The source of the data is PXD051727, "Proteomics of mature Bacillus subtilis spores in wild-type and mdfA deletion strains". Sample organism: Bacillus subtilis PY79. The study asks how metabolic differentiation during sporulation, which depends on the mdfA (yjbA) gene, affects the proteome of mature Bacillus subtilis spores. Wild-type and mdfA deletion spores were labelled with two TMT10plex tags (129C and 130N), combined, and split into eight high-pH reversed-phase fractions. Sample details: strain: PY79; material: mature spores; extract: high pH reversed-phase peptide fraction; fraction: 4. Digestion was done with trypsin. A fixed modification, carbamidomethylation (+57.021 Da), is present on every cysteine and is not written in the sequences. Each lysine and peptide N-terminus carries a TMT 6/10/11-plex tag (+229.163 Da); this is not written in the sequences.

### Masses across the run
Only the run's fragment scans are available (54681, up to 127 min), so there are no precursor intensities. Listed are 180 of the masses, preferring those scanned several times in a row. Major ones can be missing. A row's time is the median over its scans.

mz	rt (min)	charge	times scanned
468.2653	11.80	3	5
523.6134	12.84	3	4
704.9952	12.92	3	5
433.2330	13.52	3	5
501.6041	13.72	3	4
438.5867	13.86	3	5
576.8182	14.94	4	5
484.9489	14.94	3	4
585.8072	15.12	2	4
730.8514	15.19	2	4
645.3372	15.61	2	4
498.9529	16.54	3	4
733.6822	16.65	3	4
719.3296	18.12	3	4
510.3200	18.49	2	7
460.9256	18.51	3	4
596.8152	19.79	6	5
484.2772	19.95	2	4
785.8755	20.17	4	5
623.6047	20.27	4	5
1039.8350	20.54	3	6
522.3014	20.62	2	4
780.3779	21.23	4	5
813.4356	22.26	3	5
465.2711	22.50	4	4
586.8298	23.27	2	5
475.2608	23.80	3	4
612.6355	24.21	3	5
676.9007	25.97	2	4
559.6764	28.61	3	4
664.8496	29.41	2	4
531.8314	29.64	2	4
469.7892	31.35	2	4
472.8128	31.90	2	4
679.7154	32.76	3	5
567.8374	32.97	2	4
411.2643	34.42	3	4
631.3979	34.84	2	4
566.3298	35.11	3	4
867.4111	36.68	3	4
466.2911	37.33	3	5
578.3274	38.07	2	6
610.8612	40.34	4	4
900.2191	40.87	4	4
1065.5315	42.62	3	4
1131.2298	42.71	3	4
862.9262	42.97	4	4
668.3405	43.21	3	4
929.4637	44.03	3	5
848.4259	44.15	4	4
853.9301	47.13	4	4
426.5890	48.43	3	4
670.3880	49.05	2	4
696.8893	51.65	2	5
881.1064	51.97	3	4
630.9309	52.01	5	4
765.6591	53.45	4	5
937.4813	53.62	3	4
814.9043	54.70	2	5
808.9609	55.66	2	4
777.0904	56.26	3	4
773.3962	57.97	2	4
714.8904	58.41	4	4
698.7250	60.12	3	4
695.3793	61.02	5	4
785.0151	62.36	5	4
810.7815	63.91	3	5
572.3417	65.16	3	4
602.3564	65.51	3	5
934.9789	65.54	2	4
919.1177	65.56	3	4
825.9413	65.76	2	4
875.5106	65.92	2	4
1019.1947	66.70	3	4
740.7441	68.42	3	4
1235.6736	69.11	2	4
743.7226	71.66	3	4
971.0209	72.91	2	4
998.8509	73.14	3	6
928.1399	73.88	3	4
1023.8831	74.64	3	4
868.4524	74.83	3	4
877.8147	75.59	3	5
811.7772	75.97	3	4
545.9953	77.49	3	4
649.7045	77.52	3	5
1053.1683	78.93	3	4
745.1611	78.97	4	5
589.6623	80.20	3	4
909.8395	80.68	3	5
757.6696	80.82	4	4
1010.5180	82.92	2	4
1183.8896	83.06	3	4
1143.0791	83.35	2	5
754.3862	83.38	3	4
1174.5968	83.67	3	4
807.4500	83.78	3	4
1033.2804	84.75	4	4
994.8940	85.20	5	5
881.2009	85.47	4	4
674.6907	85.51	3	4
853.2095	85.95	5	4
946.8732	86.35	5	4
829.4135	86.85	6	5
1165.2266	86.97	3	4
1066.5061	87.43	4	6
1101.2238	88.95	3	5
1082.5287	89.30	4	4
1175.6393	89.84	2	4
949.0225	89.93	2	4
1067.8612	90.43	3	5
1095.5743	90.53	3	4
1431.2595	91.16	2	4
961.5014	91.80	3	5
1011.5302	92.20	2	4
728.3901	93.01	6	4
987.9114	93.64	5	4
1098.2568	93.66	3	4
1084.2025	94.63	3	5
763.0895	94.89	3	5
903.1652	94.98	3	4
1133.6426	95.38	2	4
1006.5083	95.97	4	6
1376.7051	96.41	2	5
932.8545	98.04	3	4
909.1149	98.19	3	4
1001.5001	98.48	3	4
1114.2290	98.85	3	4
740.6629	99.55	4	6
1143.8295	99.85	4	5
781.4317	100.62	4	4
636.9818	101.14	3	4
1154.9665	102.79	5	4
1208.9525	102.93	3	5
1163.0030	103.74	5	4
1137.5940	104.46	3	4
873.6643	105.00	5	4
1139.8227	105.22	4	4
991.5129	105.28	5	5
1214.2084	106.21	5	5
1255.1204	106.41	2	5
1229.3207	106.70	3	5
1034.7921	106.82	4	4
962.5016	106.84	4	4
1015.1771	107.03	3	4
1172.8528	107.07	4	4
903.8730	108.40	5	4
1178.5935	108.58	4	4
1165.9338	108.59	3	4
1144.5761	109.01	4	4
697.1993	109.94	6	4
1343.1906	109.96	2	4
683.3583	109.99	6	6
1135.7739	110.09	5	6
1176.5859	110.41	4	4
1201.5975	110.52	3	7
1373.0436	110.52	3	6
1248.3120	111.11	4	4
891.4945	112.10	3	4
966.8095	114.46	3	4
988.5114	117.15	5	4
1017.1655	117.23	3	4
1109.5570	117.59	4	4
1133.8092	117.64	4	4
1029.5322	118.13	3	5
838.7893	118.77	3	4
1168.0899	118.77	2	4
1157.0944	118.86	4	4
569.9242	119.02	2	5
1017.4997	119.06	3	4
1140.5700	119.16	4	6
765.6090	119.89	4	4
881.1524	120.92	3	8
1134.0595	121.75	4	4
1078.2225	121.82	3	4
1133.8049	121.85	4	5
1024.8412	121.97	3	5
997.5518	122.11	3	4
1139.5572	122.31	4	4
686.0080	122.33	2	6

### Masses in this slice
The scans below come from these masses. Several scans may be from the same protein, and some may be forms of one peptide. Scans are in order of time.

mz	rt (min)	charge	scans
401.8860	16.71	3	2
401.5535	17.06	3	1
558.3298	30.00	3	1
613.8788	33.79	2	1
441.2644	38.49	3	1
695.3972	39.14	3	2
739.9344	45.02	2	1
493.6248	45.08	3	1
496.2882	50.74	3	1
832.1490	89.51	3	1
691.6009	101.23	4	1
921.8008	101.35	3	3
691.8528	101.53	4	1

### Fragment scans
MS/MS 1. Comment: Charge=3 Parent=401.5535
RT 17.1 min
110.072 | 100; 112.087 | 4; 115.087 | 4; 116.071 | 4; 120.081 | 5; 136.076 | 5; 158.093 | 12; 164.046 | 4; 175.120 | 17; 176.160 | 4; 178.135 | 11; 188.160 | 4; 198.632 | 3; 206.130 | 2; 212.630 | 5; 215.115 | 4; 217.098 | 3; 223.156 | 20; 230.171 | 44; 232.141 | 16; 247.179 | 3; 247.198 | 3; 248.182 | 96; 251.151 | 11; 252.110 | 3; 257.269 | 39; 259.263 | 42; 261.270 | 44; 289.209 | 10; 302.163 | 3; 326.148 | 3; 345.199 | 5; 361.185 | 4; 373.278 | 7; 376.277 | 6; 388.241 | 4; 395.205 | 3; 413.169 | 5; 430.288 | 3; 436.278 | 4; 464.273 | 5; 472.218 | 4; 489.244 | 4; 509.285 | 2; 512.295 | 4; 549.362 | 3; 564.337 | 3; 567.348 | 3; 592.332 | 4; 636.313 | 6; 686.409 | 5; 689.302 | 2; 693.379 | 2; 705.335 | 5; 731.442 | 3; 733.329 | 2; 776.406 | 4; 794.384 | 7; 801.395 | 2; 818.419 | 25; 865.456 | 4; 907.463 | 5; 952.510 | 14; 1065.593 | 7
Peak assignments:
ion	m/z
immonium H	110.072
tag ion	230.171
y7-H2O	818.419
y1	175.120
y2	232.141
y1-NH3	158.093
y5	636.313
y6-H2O	705.335
immonium F	120.081
y2-NH3	215.115
y4-NH3	472.218
y3	361.185
immonium R-NH3	112.087
y4	489.244
b3	567.348
Top candidate: HLSFQEGR, probability 0.99
Protein: Rqc2 homolog RqcH (rqcH, O34693)

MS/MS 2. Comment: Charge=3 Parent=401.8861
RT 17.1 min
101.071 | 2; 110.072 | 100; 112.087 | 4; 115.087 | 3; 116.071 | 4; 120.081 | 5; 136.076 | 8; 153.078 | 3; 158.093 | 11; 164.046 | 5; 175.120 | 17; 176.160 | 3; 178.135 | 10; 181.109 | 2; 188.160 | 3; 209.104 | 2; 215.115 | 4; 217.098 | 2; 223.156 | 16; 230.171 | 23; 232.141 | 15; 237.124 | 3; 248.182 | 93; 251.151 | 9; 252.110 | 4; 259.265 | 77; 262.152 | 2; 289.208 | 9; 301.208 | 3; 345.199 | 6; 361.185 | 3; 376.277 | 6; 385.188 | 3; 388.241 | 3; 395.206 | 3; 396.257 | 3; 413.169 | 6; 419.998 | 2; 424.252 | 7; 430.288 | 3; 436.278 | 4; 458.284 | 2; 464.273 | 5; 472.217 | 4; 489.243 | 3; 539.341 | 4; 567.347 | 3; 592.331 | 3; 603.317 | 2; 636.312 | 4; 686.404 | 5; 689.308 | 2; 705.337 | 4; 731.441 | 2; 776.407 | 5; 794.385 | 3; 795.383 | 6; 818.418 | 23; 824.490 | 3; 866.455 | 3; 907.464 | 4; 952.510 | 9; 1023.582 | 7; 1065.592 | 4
Peak assignments:
ion	m/z
immonium H	110.072
y7-H2O	818.418
tag ion	230.171
y1	175.120
y2	232.141
y1-NH3	158.093
immonium F	120.081
y5	636.312
y6-H2O	705.337
y4-NH3	472.217
y2-NH3	215.115
immonium R-NH3	112.087
y3	361.185
b3	567.347
y4	489.243
immonium Q	101.071
Top candidate: HLSFQEGR with an M+1 precursor, probability 0.99
Protein: Rqc2 homolog RqcH (rqcH, O34693)

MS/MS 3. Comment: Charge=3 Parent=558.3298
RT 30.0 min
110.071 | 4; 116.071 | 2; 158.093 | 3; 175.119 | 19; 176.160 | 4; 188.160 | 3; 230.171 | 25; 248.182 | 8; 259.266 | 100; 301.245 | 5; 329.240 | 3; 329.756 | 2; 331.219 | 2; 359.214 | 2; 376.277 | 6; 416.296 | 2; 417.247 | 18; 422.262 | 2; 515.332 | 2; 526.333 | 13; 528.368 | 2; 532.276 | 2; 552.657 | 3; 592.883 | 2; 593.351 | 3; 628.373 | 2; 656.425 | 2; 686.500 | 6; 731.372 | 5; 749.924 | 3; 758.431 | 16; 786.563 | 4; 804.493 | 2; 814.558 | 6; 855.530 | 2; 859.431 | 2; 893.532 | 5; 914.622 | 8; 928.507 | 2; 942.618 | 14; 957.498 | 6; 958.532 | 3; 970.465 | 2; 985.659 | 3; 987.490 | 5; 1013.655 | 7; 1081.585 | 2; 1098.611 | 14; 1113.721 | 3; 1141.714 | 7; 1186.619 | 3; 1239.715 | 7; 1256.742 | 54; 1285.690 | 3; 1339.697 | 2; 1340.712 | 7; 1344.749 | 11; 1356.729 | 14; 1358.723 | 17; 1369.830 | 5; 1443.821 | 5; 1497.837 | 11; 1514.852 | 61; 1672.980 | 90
Peak assignments:
ion	m/z
p	1672.980
b7	1256.742
tag ion	230.171
y1	175.119
y3	417.247
b4	942.618
y9	1344.749
a4	914.622
b5	1013.655
b7-NH3	1239.715
b6	1141.714
b3	814.558
b2	686.500
y6	731.372
a1	301.245
y8	987.490
b8	1369.830
a3	786.563
b1	329.240
a5	985.659
a6	1113.721
p-NH3^3	552.657
y1-NH3	158.093
y7	859.431
y8-NH3	970.465
y4	532.276
Top candidate: VKQQAQDLER, probability 0.99
Protein: Rqc2 homolog RqcH (rqcH, O34693)

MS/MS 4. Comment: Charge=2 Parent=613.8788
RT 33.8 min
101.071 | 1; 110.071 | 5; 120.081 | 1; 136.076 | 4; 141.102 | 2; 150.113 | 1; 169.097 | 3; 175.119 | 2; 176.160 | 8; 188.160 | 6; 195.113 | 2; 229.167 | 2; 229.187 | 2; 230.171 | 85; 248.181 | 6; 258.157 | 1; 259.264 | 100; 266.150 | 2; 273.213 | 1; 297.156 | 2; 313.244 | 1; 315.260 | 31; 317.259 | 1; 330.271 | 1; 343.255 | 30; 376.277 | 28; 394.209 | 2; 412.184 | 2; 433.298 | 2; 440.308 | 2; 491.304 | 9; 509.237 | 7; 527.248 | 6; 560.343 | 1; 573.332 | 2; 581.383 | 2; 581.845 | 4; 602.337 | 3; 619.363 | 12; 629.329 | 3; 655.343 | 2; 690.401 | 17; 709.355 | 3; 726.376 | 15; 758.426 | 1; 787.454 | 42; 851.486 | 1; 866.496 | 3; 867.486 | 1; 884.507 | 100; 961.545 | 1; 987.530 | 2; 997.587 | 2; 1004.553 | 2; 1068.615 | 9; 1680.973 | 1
Peak assignments:
ion	m/z
y6	884.507
tag ion	230.171
y5	787.454
a1	315.260
b1	343.255
y1	376.277
y4	690.401
y3	619.363
y2	491.304
internal PPAQD	509.237
y3-NH3	602.337
y6-H2O	866.496
internal PA	169.097
b2	440.308
internal PA-CO	141.102
internal PAQD	412.184
internal PAQ	297.156
internal PPA	266.150
internal PPAQ	394.209
internal PP	195.113
b6	851.486
y6-NH3	867.486
immonium Q	101.071
Top candidate: LPPAQDK, probability 0.99
Protein: Rqc2 homolog RqcH (rqcH, O34693)

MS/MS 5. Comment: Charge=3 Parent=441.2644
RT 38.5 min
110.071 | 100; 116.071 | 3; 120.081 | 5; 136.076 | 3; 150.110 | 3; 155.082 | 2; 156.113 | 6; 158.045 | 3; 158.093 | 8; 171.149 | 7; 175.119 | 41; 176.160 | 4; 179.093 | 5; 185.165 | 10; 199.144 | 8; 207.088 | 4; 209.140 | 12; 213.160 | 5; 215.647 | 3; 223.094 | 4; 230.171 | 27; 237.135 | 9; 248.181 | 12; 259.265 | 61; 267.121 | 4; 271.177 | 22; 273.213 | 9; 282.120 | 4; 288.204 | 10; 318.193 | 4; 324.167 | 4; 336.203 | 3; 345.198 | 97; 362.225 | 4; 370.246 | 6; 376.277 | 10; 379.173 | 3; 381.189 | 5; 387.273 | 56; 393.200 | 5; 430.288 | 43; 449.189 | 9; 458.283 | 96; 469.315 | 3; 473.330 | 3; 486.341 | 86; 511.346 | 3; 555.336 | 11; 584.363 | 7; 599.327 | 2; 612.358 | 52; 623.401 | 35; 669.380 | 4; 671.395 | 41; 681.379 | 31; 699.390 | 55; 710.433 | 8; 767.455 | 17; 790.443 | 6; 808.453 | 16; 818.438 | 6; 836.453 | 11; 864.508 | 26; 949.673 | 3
Peak assignments:
ion	m/z
immonium H	110.071
b1	345.198
b2	458.283
y4	486.341
y3	387.273
b5	699.390
b4	612.358
a2	430.288
a5	671.395
y1	175.119
y5	623.401
b5-H2O	681.379
tag ion	230.171
y8	864.508
y2-NH3	271.177
y7	767.455
a6	808.453
internal HV-CO	209.140
b6	836.453
b3	555.336
internal VI-CO	185.165
y2	288.204
internal HV	237.135
y6	710.433
internal VV	199.144
y1-NH3	158.093
a4	584.363
internal VV-CO	171.149
y3-NH3	370.246
b6-H2O	818.438
internal GSHV	381.189
internal VI	213.160
internal GSH	282.120
internal SHV	324.167
internal PGSH	379.173
y4-NH3	469.315
internal HVV	336.203
internal PG	155.082
Top candidate: DIPGSHVVIR, probability 0.99
Protein: Rqc2 homolog RqcH (rqcH, O34693)

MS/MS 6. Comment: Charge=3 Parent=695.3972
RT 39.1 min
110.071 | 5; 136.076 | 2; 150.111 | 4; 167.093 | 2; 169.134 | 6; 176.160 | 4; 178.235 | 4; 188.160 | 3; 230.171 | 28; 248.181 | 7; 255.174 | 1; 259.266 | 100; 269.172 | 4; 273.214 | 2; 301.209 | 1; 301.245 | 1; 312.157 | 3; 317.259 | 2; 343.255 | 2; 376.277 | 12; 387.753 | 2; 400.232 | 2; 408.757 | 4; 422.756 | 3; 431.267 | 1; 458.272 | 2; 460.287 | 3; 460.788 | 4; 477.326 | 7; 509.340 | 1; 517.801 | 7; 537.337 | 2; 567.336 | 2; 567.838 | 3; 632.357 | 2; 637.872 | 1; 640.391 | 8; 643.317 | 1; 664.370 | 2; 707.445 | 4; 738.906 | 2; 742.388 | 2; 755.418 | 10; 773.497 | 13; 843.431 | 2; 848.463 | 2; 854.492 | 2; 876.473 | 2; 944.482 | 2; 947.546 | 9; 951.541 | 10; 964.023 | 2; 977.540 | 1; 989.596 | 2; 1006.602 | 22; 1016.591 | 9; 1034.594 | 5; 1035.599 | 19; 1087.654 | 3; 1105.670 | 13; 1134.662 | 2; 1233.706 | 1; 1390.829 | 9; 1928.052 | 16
Peak assignments:
ion	m/z
tag ion	230.171
a6	1006.602
b3	773.497
y1	376.277
y4	755.418
y6	951.541
b6-H2O	1016.591
y3	640.391
b6^2	517.801
y2	477.326
b6	1034.594
internal PVD	312.157
y5	854.492
immonium Y	136.076
b7^2	567.336
a1	273.214
b1	301.209
Top candidate: AKDSSSVPVDYTK, probability 0.99
Protein: Rqc2 homolog RqcH (rqcH, O34693)

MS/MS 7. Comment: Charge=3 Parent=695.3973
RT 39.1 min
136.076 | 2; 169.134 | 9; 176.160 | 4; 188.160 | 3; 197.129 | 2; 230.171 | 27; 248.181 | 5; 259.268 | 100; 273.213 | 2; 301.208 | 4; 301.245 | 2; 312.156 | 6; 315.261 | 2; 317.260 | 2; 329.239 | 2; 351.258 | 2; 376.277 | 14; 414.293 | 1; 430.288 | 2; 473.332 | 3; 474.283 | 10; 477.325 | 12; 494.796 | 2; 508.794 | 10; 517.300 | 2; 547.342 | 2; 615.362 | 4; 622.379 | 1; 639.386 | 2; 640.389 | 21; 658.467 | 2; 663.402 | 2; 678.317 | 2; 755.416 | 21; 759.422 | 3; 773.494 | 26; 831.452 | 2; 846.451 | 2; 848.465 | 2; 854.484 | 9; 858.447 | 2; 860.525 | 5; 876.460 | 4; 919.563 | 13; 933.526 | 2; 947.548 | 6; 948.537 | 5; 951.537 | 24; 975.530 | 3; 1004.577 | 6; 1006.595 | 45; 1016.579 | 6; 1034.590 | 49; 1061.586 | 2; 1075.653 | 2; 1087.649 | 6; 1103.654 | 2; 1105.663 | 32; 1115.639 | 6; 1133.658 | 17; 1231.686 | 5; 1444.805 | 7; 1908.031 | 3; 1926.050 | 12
The same precursor as scan 6 and at about the same time. The peaks in common include scan 6's b3, b6, y1, y2, y3, y4, y5 and y6.
Peak assignments:
ion	m/z
b6	1034.590
a6	1006.595
a7	1105.663
tag ion	230.171
b3	773.494
y6	951.537
y4	755.416
y3	640.389
b7	1133.658
y1	376.277
y2	477.325
b5^2	474.283
b6-H2O^2	508.794
internal VP-CO	169.134
y5	854.484
b10	1444.805
b7-H2O	1115.639
internal PVD	312.156
b6-H2O	1016.579
b4	860.525
b1	301.208
internal VP	197.129
b12-NH3^2	846.451
immonium Y	136.076
b2	658.467
a1	273.213
y6-H2O	933.526
y3-H2O	622.379
Top candidate: AKDSSSVPVDYTK, probability 0.99
Protein: Rqc2 homolog RqcH (rqcH, O34693)

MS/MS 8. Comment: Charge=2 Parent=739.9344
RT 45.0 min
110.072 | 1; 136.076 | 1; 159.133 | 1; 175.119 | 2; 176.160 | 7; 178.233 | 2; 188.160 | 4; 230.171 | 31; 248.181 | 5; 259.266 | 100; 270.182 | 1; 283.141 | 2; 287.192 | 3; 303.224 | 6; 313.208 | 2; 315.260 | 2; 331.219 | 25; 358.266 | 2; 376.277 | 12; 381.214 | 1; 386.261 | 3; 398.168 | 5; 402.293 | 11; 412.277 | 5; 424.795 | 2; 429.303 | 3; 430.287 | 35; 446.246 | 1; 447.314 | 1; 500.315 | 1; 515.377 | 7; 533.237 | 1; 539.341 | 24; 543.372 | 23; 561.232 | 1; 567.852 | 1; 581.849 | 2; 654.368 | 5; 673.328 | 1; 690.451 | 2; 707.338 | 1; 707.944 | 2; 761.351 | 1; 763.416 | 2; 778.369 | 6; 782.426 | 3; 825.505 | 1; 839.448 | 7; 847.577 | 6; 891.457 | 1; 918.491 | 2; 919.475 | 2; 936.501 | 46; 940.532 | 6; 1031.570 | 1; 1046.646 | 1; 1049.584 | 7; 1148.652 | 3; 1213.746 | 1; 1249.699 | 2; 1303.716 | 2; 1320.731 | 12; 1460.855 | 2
Peak assignments:
ion	m/z
y6	936.501
b2	430.287
tag ion	230.171
b1	331.219
y2	539.341
b3	543.372
y1	376.277
a2	402.293
y7	1049.584
y5	839.448
a3	515.377
a1	303.224
b7	940.532
y3	654.368
internal PGQD	398.168
b2-H2O	412.277
y8	1148.652
y4	782.426
y6-H2O	918.491
y6-NH3	919.475
internal PGQ	283.141
y1-H2O	358.266
immonium Y	136.076
b6	825.505
y7-H2O	1031.570
internal PGQDY	561.232
Top candidate: TVLPGQDYK, probability 0.99
Protein: Rqc2 homolog RqcH (rqcH, O34693)

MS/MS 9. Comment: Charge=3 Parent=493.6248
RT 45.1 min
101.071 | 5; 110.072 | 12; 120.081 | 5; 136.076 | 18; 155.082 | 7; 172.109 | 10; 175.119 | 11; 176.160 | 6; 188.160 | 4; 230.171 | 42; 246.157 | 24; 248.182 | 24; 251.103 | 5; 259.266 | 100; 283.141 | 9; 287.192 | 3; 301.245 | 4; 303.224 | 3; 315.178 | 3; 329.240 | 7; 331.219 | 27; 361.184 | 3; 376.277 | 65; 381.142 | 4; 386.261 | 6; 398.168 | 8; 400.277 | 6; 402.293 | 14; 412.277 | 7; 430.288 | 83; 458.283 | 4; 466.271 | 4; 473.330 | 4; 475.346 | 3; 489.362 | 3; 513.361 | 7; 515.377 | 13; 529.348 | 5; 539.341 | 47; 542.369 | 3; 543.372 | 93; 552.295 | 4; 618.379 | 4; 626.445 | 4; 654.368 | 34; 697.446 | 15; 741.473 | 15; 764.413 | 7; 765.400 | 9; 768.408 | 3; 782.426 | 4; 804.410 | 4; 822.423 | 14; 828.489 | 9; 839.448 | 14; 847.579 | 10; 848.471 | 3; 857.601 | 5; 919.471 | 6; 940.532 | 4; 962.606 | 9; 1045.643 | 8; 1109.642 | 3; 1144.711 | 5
Same neutral mass as scan 8, in a different charge state and at about the same time. Recurring here: that scan's b2, b3, b7, y1, y2, y3, y4 and y5.
Peak assignments:
ion	m/z
b3	543.372
b2	430.288
y1	376.277
y2	539.341
tag ion	230.171
y3	654.368
b1	331.219
immonium Y	136.076
b5	697.446
a2	402.293
y5	839.448
y5-NH3	822.423
a3	515.377
y4-NH3	765.400
internal PGQ	283.141
internal PGQD	398.168
y4-H2O	764.413
internal PG	155.082
b2-H2O	412.277
y6-NH3	919.471
immonium Q	101.071
y4	782.426
b7	940.532
a1	303.224
Top candidate: TVLPGQDYK, probability 0.99
Protein: Rqc2 homolog RqcH (rqcH, O34693)

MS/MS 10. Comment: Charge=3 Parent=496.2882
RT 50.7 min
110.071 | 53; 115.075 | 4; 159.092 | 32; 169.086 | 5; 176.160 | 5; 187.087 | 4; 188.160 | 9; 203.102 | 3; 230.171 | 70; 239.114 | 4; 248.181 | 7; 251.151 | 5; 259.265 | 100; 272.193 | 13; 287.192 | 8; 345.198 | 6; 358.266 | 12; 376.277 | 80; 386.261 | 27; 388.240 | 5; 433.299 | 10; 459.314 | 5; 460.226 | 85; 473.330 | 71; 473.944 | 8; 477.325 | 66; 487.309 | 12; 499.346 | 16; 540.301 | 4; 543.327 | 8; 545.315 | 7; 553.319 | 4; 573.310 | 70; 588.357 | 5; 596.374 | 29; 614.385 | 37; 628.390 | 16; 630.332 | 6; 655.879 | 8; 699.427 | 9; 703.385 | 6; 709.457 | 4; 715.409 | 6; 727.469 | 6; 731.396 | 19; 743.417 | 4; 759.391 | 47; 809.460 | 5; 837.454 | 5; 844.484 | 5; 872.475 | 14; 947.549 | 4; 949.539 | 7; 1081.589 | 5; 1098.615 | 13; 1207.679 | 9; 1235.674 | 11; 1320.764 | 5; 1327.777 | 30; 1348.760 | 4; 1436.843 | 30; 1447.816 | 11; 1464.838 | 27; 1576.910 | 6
Peak assignments:
ion	m/z
b2	460.226
y1	376.277
b3	573.310
tag ion	230.171
y2	477.325
immonium H	110.071
b4	759.391
y3	614.385
immonium W	159.092
y3-H2O	596.374
a4	731.396
b5	872.475
y1-H2O	358.266
a3	545.315
y4	727.469
b1	345.198
a5	844.484
y2-H2O	459.314
internal LH	251.151
y4-H2O	709.457
internal HT	239.114
Top candidate: DDIWLHTK with an M+1 precursor, probability 0.99
Protein: Rqc2 homolog RqcH (rqcH, O34693)

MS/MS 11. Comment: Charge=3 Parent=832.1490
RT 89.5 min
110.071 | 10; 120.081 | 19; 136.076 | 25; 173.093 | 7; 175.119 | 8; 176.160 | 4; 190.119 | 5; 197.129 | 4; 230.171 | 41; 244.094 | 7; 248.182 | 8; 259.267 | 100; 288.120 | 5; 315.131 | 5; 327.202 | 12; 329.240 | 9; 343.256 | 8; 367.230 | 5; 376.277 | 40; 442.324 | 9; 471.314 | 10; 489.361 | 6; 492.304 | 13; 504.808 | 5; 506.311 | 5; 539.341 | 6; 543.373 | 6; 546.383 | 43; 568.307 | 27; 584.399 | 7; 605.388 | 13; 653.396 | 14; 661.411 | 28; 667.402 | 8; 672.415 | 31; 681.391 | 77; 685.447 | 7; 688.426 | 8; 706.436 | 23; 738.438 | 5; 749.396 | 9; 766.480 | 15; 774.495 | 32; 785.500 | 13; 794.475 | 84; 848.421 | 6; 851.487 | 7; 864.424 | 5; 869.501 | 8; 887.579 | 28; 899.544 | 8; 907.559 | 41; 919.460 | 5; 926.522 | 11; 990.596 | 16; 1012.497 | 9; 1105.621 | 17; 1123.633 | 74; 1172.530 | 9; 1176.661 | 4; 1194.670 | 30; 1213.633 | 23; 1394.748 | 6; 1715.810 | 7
Peak assignments:
ion	m/z
b5	794.475
b4	681.391
b8	1123.633
y3	546.383
b6	907.559
tag ion	230.171
y1	376.277
y5	774.495
b9	1194.670
y4	661.411
y6	887.579
b3	568.307
b8-H2O	1105.621
b7-H2O	990.596
a5	766.480
a4	653.396
internal NVI	327.202
immonium H	110.071
internal EN	244.094
y2	489.361
b11	1394.748
internal TDA	288.120
internal AEN	315.131
b1	367.230
b7^2	504.808
b9-H2O	1176.661
Top candidate: HSNIILTDAAENVIIDGLK, probability 0.99
Protein: Rqc2 homolog RqcH (rqcH, O34693)

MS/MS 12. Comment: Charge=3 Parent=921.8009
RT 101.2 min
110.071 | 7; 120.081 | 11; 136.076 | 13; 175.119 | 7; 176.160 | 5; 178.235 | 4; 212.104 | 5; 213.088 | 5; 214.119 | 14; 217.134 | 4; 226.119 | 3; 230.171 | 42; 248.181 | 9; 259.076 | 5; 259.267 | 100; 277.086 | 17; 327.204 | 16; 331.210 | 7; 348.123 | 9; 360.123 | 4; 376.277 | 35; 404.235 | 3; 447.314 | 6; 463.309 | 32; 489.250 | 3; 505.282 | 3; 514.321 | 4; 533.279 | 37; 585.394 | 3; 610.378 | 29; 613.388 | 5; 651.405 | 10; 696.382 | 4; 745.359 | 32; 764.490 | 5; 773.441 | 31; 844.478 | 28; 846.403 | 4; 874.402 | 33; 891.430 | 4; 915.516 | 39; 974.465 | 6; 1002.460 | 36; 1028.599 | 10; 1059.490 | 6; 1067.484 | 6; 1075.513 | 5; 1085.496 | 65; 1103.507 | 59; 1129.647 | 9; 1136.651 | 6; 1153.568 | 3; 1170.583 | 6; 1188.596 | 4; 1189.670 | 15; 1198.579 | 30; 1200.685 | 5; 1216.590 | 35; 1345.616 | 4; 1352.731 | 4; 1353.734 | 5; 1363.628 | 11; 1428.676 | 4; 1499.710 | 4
Peak assignments:
ion	m/z
b8-H2O	1085.496
b8	1103.507
tag ion	230.171
y6	915.516
b3	533.279
b7	1002.460
y1	376.277
b9	1216.590
b6	874.402
b5	745.359
y2	463.309
y4	773.441
b9-H2O	1198.579
y3	610.378
y5	844.478
internal M(ox)E	277.086
immonium Y	136.076
immonium F	120.081
b10	1363.628
y7	1028.599
internal M(ox)EA	348.123
y8	1129.647
a7	974.465
internal PD	213.088
a8	1075.513
internal M(ox)E-H2O	259.076
y9	1200.685
b10-H2O	1345.616
b12-CH4SO	1499.710
a9	1188.596
a6	846.403
b11-CH4SO	1428.676
b2	404.235
a3	505.282
Top candidate: SSEPDEQTIM(ox)EAATIAAYFSK, probability 0.99
Protein: Rqc2 homolog RqcH (rqcH, O34693)

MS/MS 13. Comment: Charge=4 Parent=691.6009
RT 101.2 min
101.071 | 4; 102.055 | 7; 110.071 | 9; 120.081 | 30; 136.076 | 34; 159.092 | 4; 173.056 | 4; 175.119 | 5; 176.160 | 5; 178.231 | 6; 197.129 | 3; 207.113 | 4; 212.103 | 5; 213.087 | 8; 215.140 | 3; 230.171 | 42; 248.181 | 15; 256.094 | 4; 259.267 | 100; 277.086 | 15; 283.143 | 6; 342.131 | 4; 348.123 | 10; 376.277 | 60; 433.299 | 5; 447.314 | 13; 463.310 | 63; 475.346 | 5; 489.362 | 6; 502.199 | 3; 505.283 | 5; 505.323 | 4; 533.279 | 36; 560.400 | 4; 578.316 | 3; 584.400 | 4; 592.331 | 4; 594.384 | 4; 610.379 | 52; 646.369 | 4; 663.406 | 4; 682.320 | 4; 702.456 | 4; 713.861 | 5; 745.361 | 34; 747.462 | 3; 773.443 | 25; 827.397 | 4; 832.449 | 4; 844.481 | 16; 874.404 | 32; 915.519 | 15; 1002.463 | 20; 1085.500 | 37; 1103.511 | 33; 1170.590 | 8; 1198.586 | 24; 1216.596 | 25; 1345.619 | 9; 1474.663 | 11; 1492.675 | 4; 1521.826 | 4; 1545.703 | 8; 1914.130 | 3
Same neutral mass as scan 12, at another charge and at about the same time. Recurring here: scan 12's b8, b9, y1, y2, y3, y4, y5 and y6.
Peak assignments:
ion	m/z
y2	463.310
y1	376.277
y3	610.379
tag ion	230.171
b8-H2O	1085.500
b3	533.279
immonium Y	136.076
b5	745.361
b8	1103.511
b6	874.404
immonium F	120.081
y4	773.443
b9	1216.596
b9-H2O	1198.586
b7	1002.463
y5	844.481
y6	915.519
internal M(ox)E	277.086
b11-H2O	1474.663
internal M(ox)EA	348.123
b10-H2O	1345.619
internal PD	213.087
b12-H2O	1545.703
immonium E	102.055
a3	505.283
b11	1492.675
internal EPD	342.131
y9-NH3^2	592.331
immonium Q	101.071
internal TI	215.140
internal TI-H2O	197.129
Top candidate: SSEPDEQTIM(ox)EAATIAAYFSK, probability 0.99
Protein: Rqc2 homolog RqcH (rqcH, O34693)

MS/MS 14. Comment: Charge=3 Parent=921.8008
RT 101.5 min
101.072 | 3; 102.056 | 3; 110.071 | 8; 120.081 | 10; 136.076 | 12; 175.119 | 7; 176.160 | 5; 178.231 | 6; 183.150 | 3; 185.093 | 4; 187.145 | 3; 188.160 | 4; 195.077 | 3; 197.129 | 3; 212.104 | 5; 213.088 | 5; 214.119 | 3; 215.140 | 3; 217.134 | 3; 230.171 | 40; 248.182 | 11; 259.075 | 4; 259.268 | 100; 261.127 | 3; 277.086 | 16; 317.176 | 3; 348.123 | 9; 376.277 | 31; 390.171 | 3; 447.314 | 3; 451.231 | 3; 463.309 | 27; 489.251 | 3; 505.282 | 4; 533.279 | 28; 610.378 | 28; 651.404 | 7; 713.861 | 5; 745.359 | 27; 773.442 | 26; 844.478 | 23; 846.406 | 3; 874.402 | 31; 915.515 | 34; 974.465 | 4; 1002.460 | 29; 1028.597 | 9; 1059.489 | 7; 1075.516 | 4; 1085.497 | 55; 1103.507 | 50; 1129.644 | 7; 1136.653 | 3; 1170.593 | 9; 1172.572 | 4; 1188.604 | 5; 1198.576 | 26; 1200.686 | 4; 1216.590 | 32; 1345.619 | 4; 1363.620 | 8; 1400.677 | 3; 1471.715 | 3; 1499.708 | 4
Same precursor as scan 12 and at about the same time. Shared peaks include scan 12's y2, y3, y4, y5, y6, y7, y8 and y9.
Peak assignments:
ion	m/z
b8-H2O	1085.497
b8	1103.507
tag ion	230.171
y6	915.515
b9	1216.590
y1	376.277
b6	874.402
b7	1002.460
b3	533.279
y3	610.378
b5	745.359
y2	463.309
b9-H2O	1198.576
y4	773.442
y5	844.478
internal M(ox)E	277.086
immonium Y	136.076
immonium F	120.081
y7	1028.597
internal M(ox)EA	348.123
b10	1363.620
y8	1129.644
a9	1188.604
internal PD	213.088
a7	974.465
internal M(ox)E-H2O	259.075
b10-H2O	1345.619
y9	1200.686
a8	1075.516
b12-CH4SO	1499.708
a3	505.282
internal PD-CO	185.093
internal TI-CO	187.145
immonium Q	101.072
internal IM(ox)	261.127
internal TI-H2O	197.129
immonium E	102.056
a6	846.406
internal IM(ox)E	390.171
internal TI	215.140
Top candidate: SSEPDEQTIM(ox)EAATIAAYFSK, probability 0.99
Protein: Rqc2 homolog RqcH (rqcH, O34693)

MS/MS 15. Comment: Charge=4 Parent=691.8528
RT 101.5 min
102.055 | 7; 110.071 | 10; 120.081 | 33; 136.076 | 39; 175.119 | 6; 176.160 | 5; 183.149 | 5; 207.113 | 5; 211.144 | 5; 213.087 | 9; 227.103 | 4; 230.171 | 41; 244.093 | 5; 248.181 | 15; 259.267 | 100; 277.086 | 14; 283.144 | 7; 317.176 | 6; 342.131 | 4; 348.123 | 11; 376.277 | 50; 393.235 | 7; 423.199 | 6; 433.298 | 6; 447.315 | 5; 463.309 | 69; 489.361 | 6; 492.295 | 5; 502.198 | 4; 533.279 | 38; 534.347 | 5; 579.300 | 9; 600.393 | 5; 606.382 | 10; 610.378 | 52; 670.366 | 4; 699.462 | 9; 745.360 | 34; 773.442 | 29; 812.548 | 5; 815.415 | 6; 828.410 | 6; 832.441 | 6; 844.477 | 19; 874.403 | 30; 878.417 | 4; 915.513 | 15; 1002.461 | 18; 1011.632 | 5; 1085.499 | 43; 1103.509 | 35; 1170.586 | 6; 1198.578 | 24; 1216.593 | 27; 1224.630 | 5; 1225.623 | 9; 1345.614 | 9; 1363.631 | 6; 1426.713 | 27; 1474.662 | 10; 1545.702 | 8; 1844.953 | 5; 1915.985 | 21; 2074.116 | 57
Peak assignments:
ion	m/z
y2	463.309
y3	610.378
y1	376.277
b8-H2O	1085.499
tag ion	230.171
immonium Y	136.076
b3	533.279
b8	1103.509
b5	745.360
immonium F	120.081
b6	874.403
y4	773.442
b9	1216.593
b9-H2O	1198.578
y5	844.477
b7	1002.461
y6	915.513
internal M(ox)E	277.086
internal M(ox)EA	348.123
b11-H2O	1474.662
b10-H2O	1345.614
internal PD	213.087
b12-H2O	1545.702
immonium E	102.055
b10	1363.631
internal EP	227.103
internal EPD	342.131
Top candidate: SSEPDEQTIM(ox)EAATIAAYFSK with an M+1 precursor, probability 0.99
Protein: Rqc2 homolog RqcH (rqcH, O34693)

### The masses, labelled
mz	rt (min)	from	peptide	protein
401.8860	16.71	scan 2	HLSFQEGR with an M+1 precursor	rqcH
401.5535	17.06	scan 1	HLSFQEGR	rqcH
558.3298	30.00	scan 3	VKQQAQDLER	rqcH
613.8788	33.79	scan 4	LPPAQDK	rqcH
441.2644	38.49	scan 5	DIPGSHVVIR	rqcH
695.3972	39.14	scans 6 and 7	AKDSSSVPVDYTK	rqcH
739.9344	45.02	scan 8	TVLPGQDYK	rqcH
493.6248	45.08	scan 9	TVLPGQDYK	rqcH
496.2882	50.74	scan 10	DDIWLHTK with an M+1 precursor	rqcH
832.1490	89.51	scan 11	HSNIILTDAAENVIIDGLK	rqcH
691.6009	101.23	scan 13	SSEPDEQTIM(ox)EAATIAAYFSK	rqcH
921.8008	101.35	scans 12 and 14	SSEPDEQTIM(ox)EAATIAAYFSK	rqcH
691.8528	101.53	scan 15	SSEPDEQTIM(ox)EAATIAAYFSK with an M+1 precursor	rqcH

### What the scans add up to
- Scans 1, 2, 3, 4, 5, 6, 7, 8, 9, 10, 11, 12, 13, 14 and 15: 9 peptides of Rqc2 homolog RqcH (rqcH, O34693). These scans cover residues 126-144, 155-170, 184-191, 287-296 and 481-532 of its 570 residues.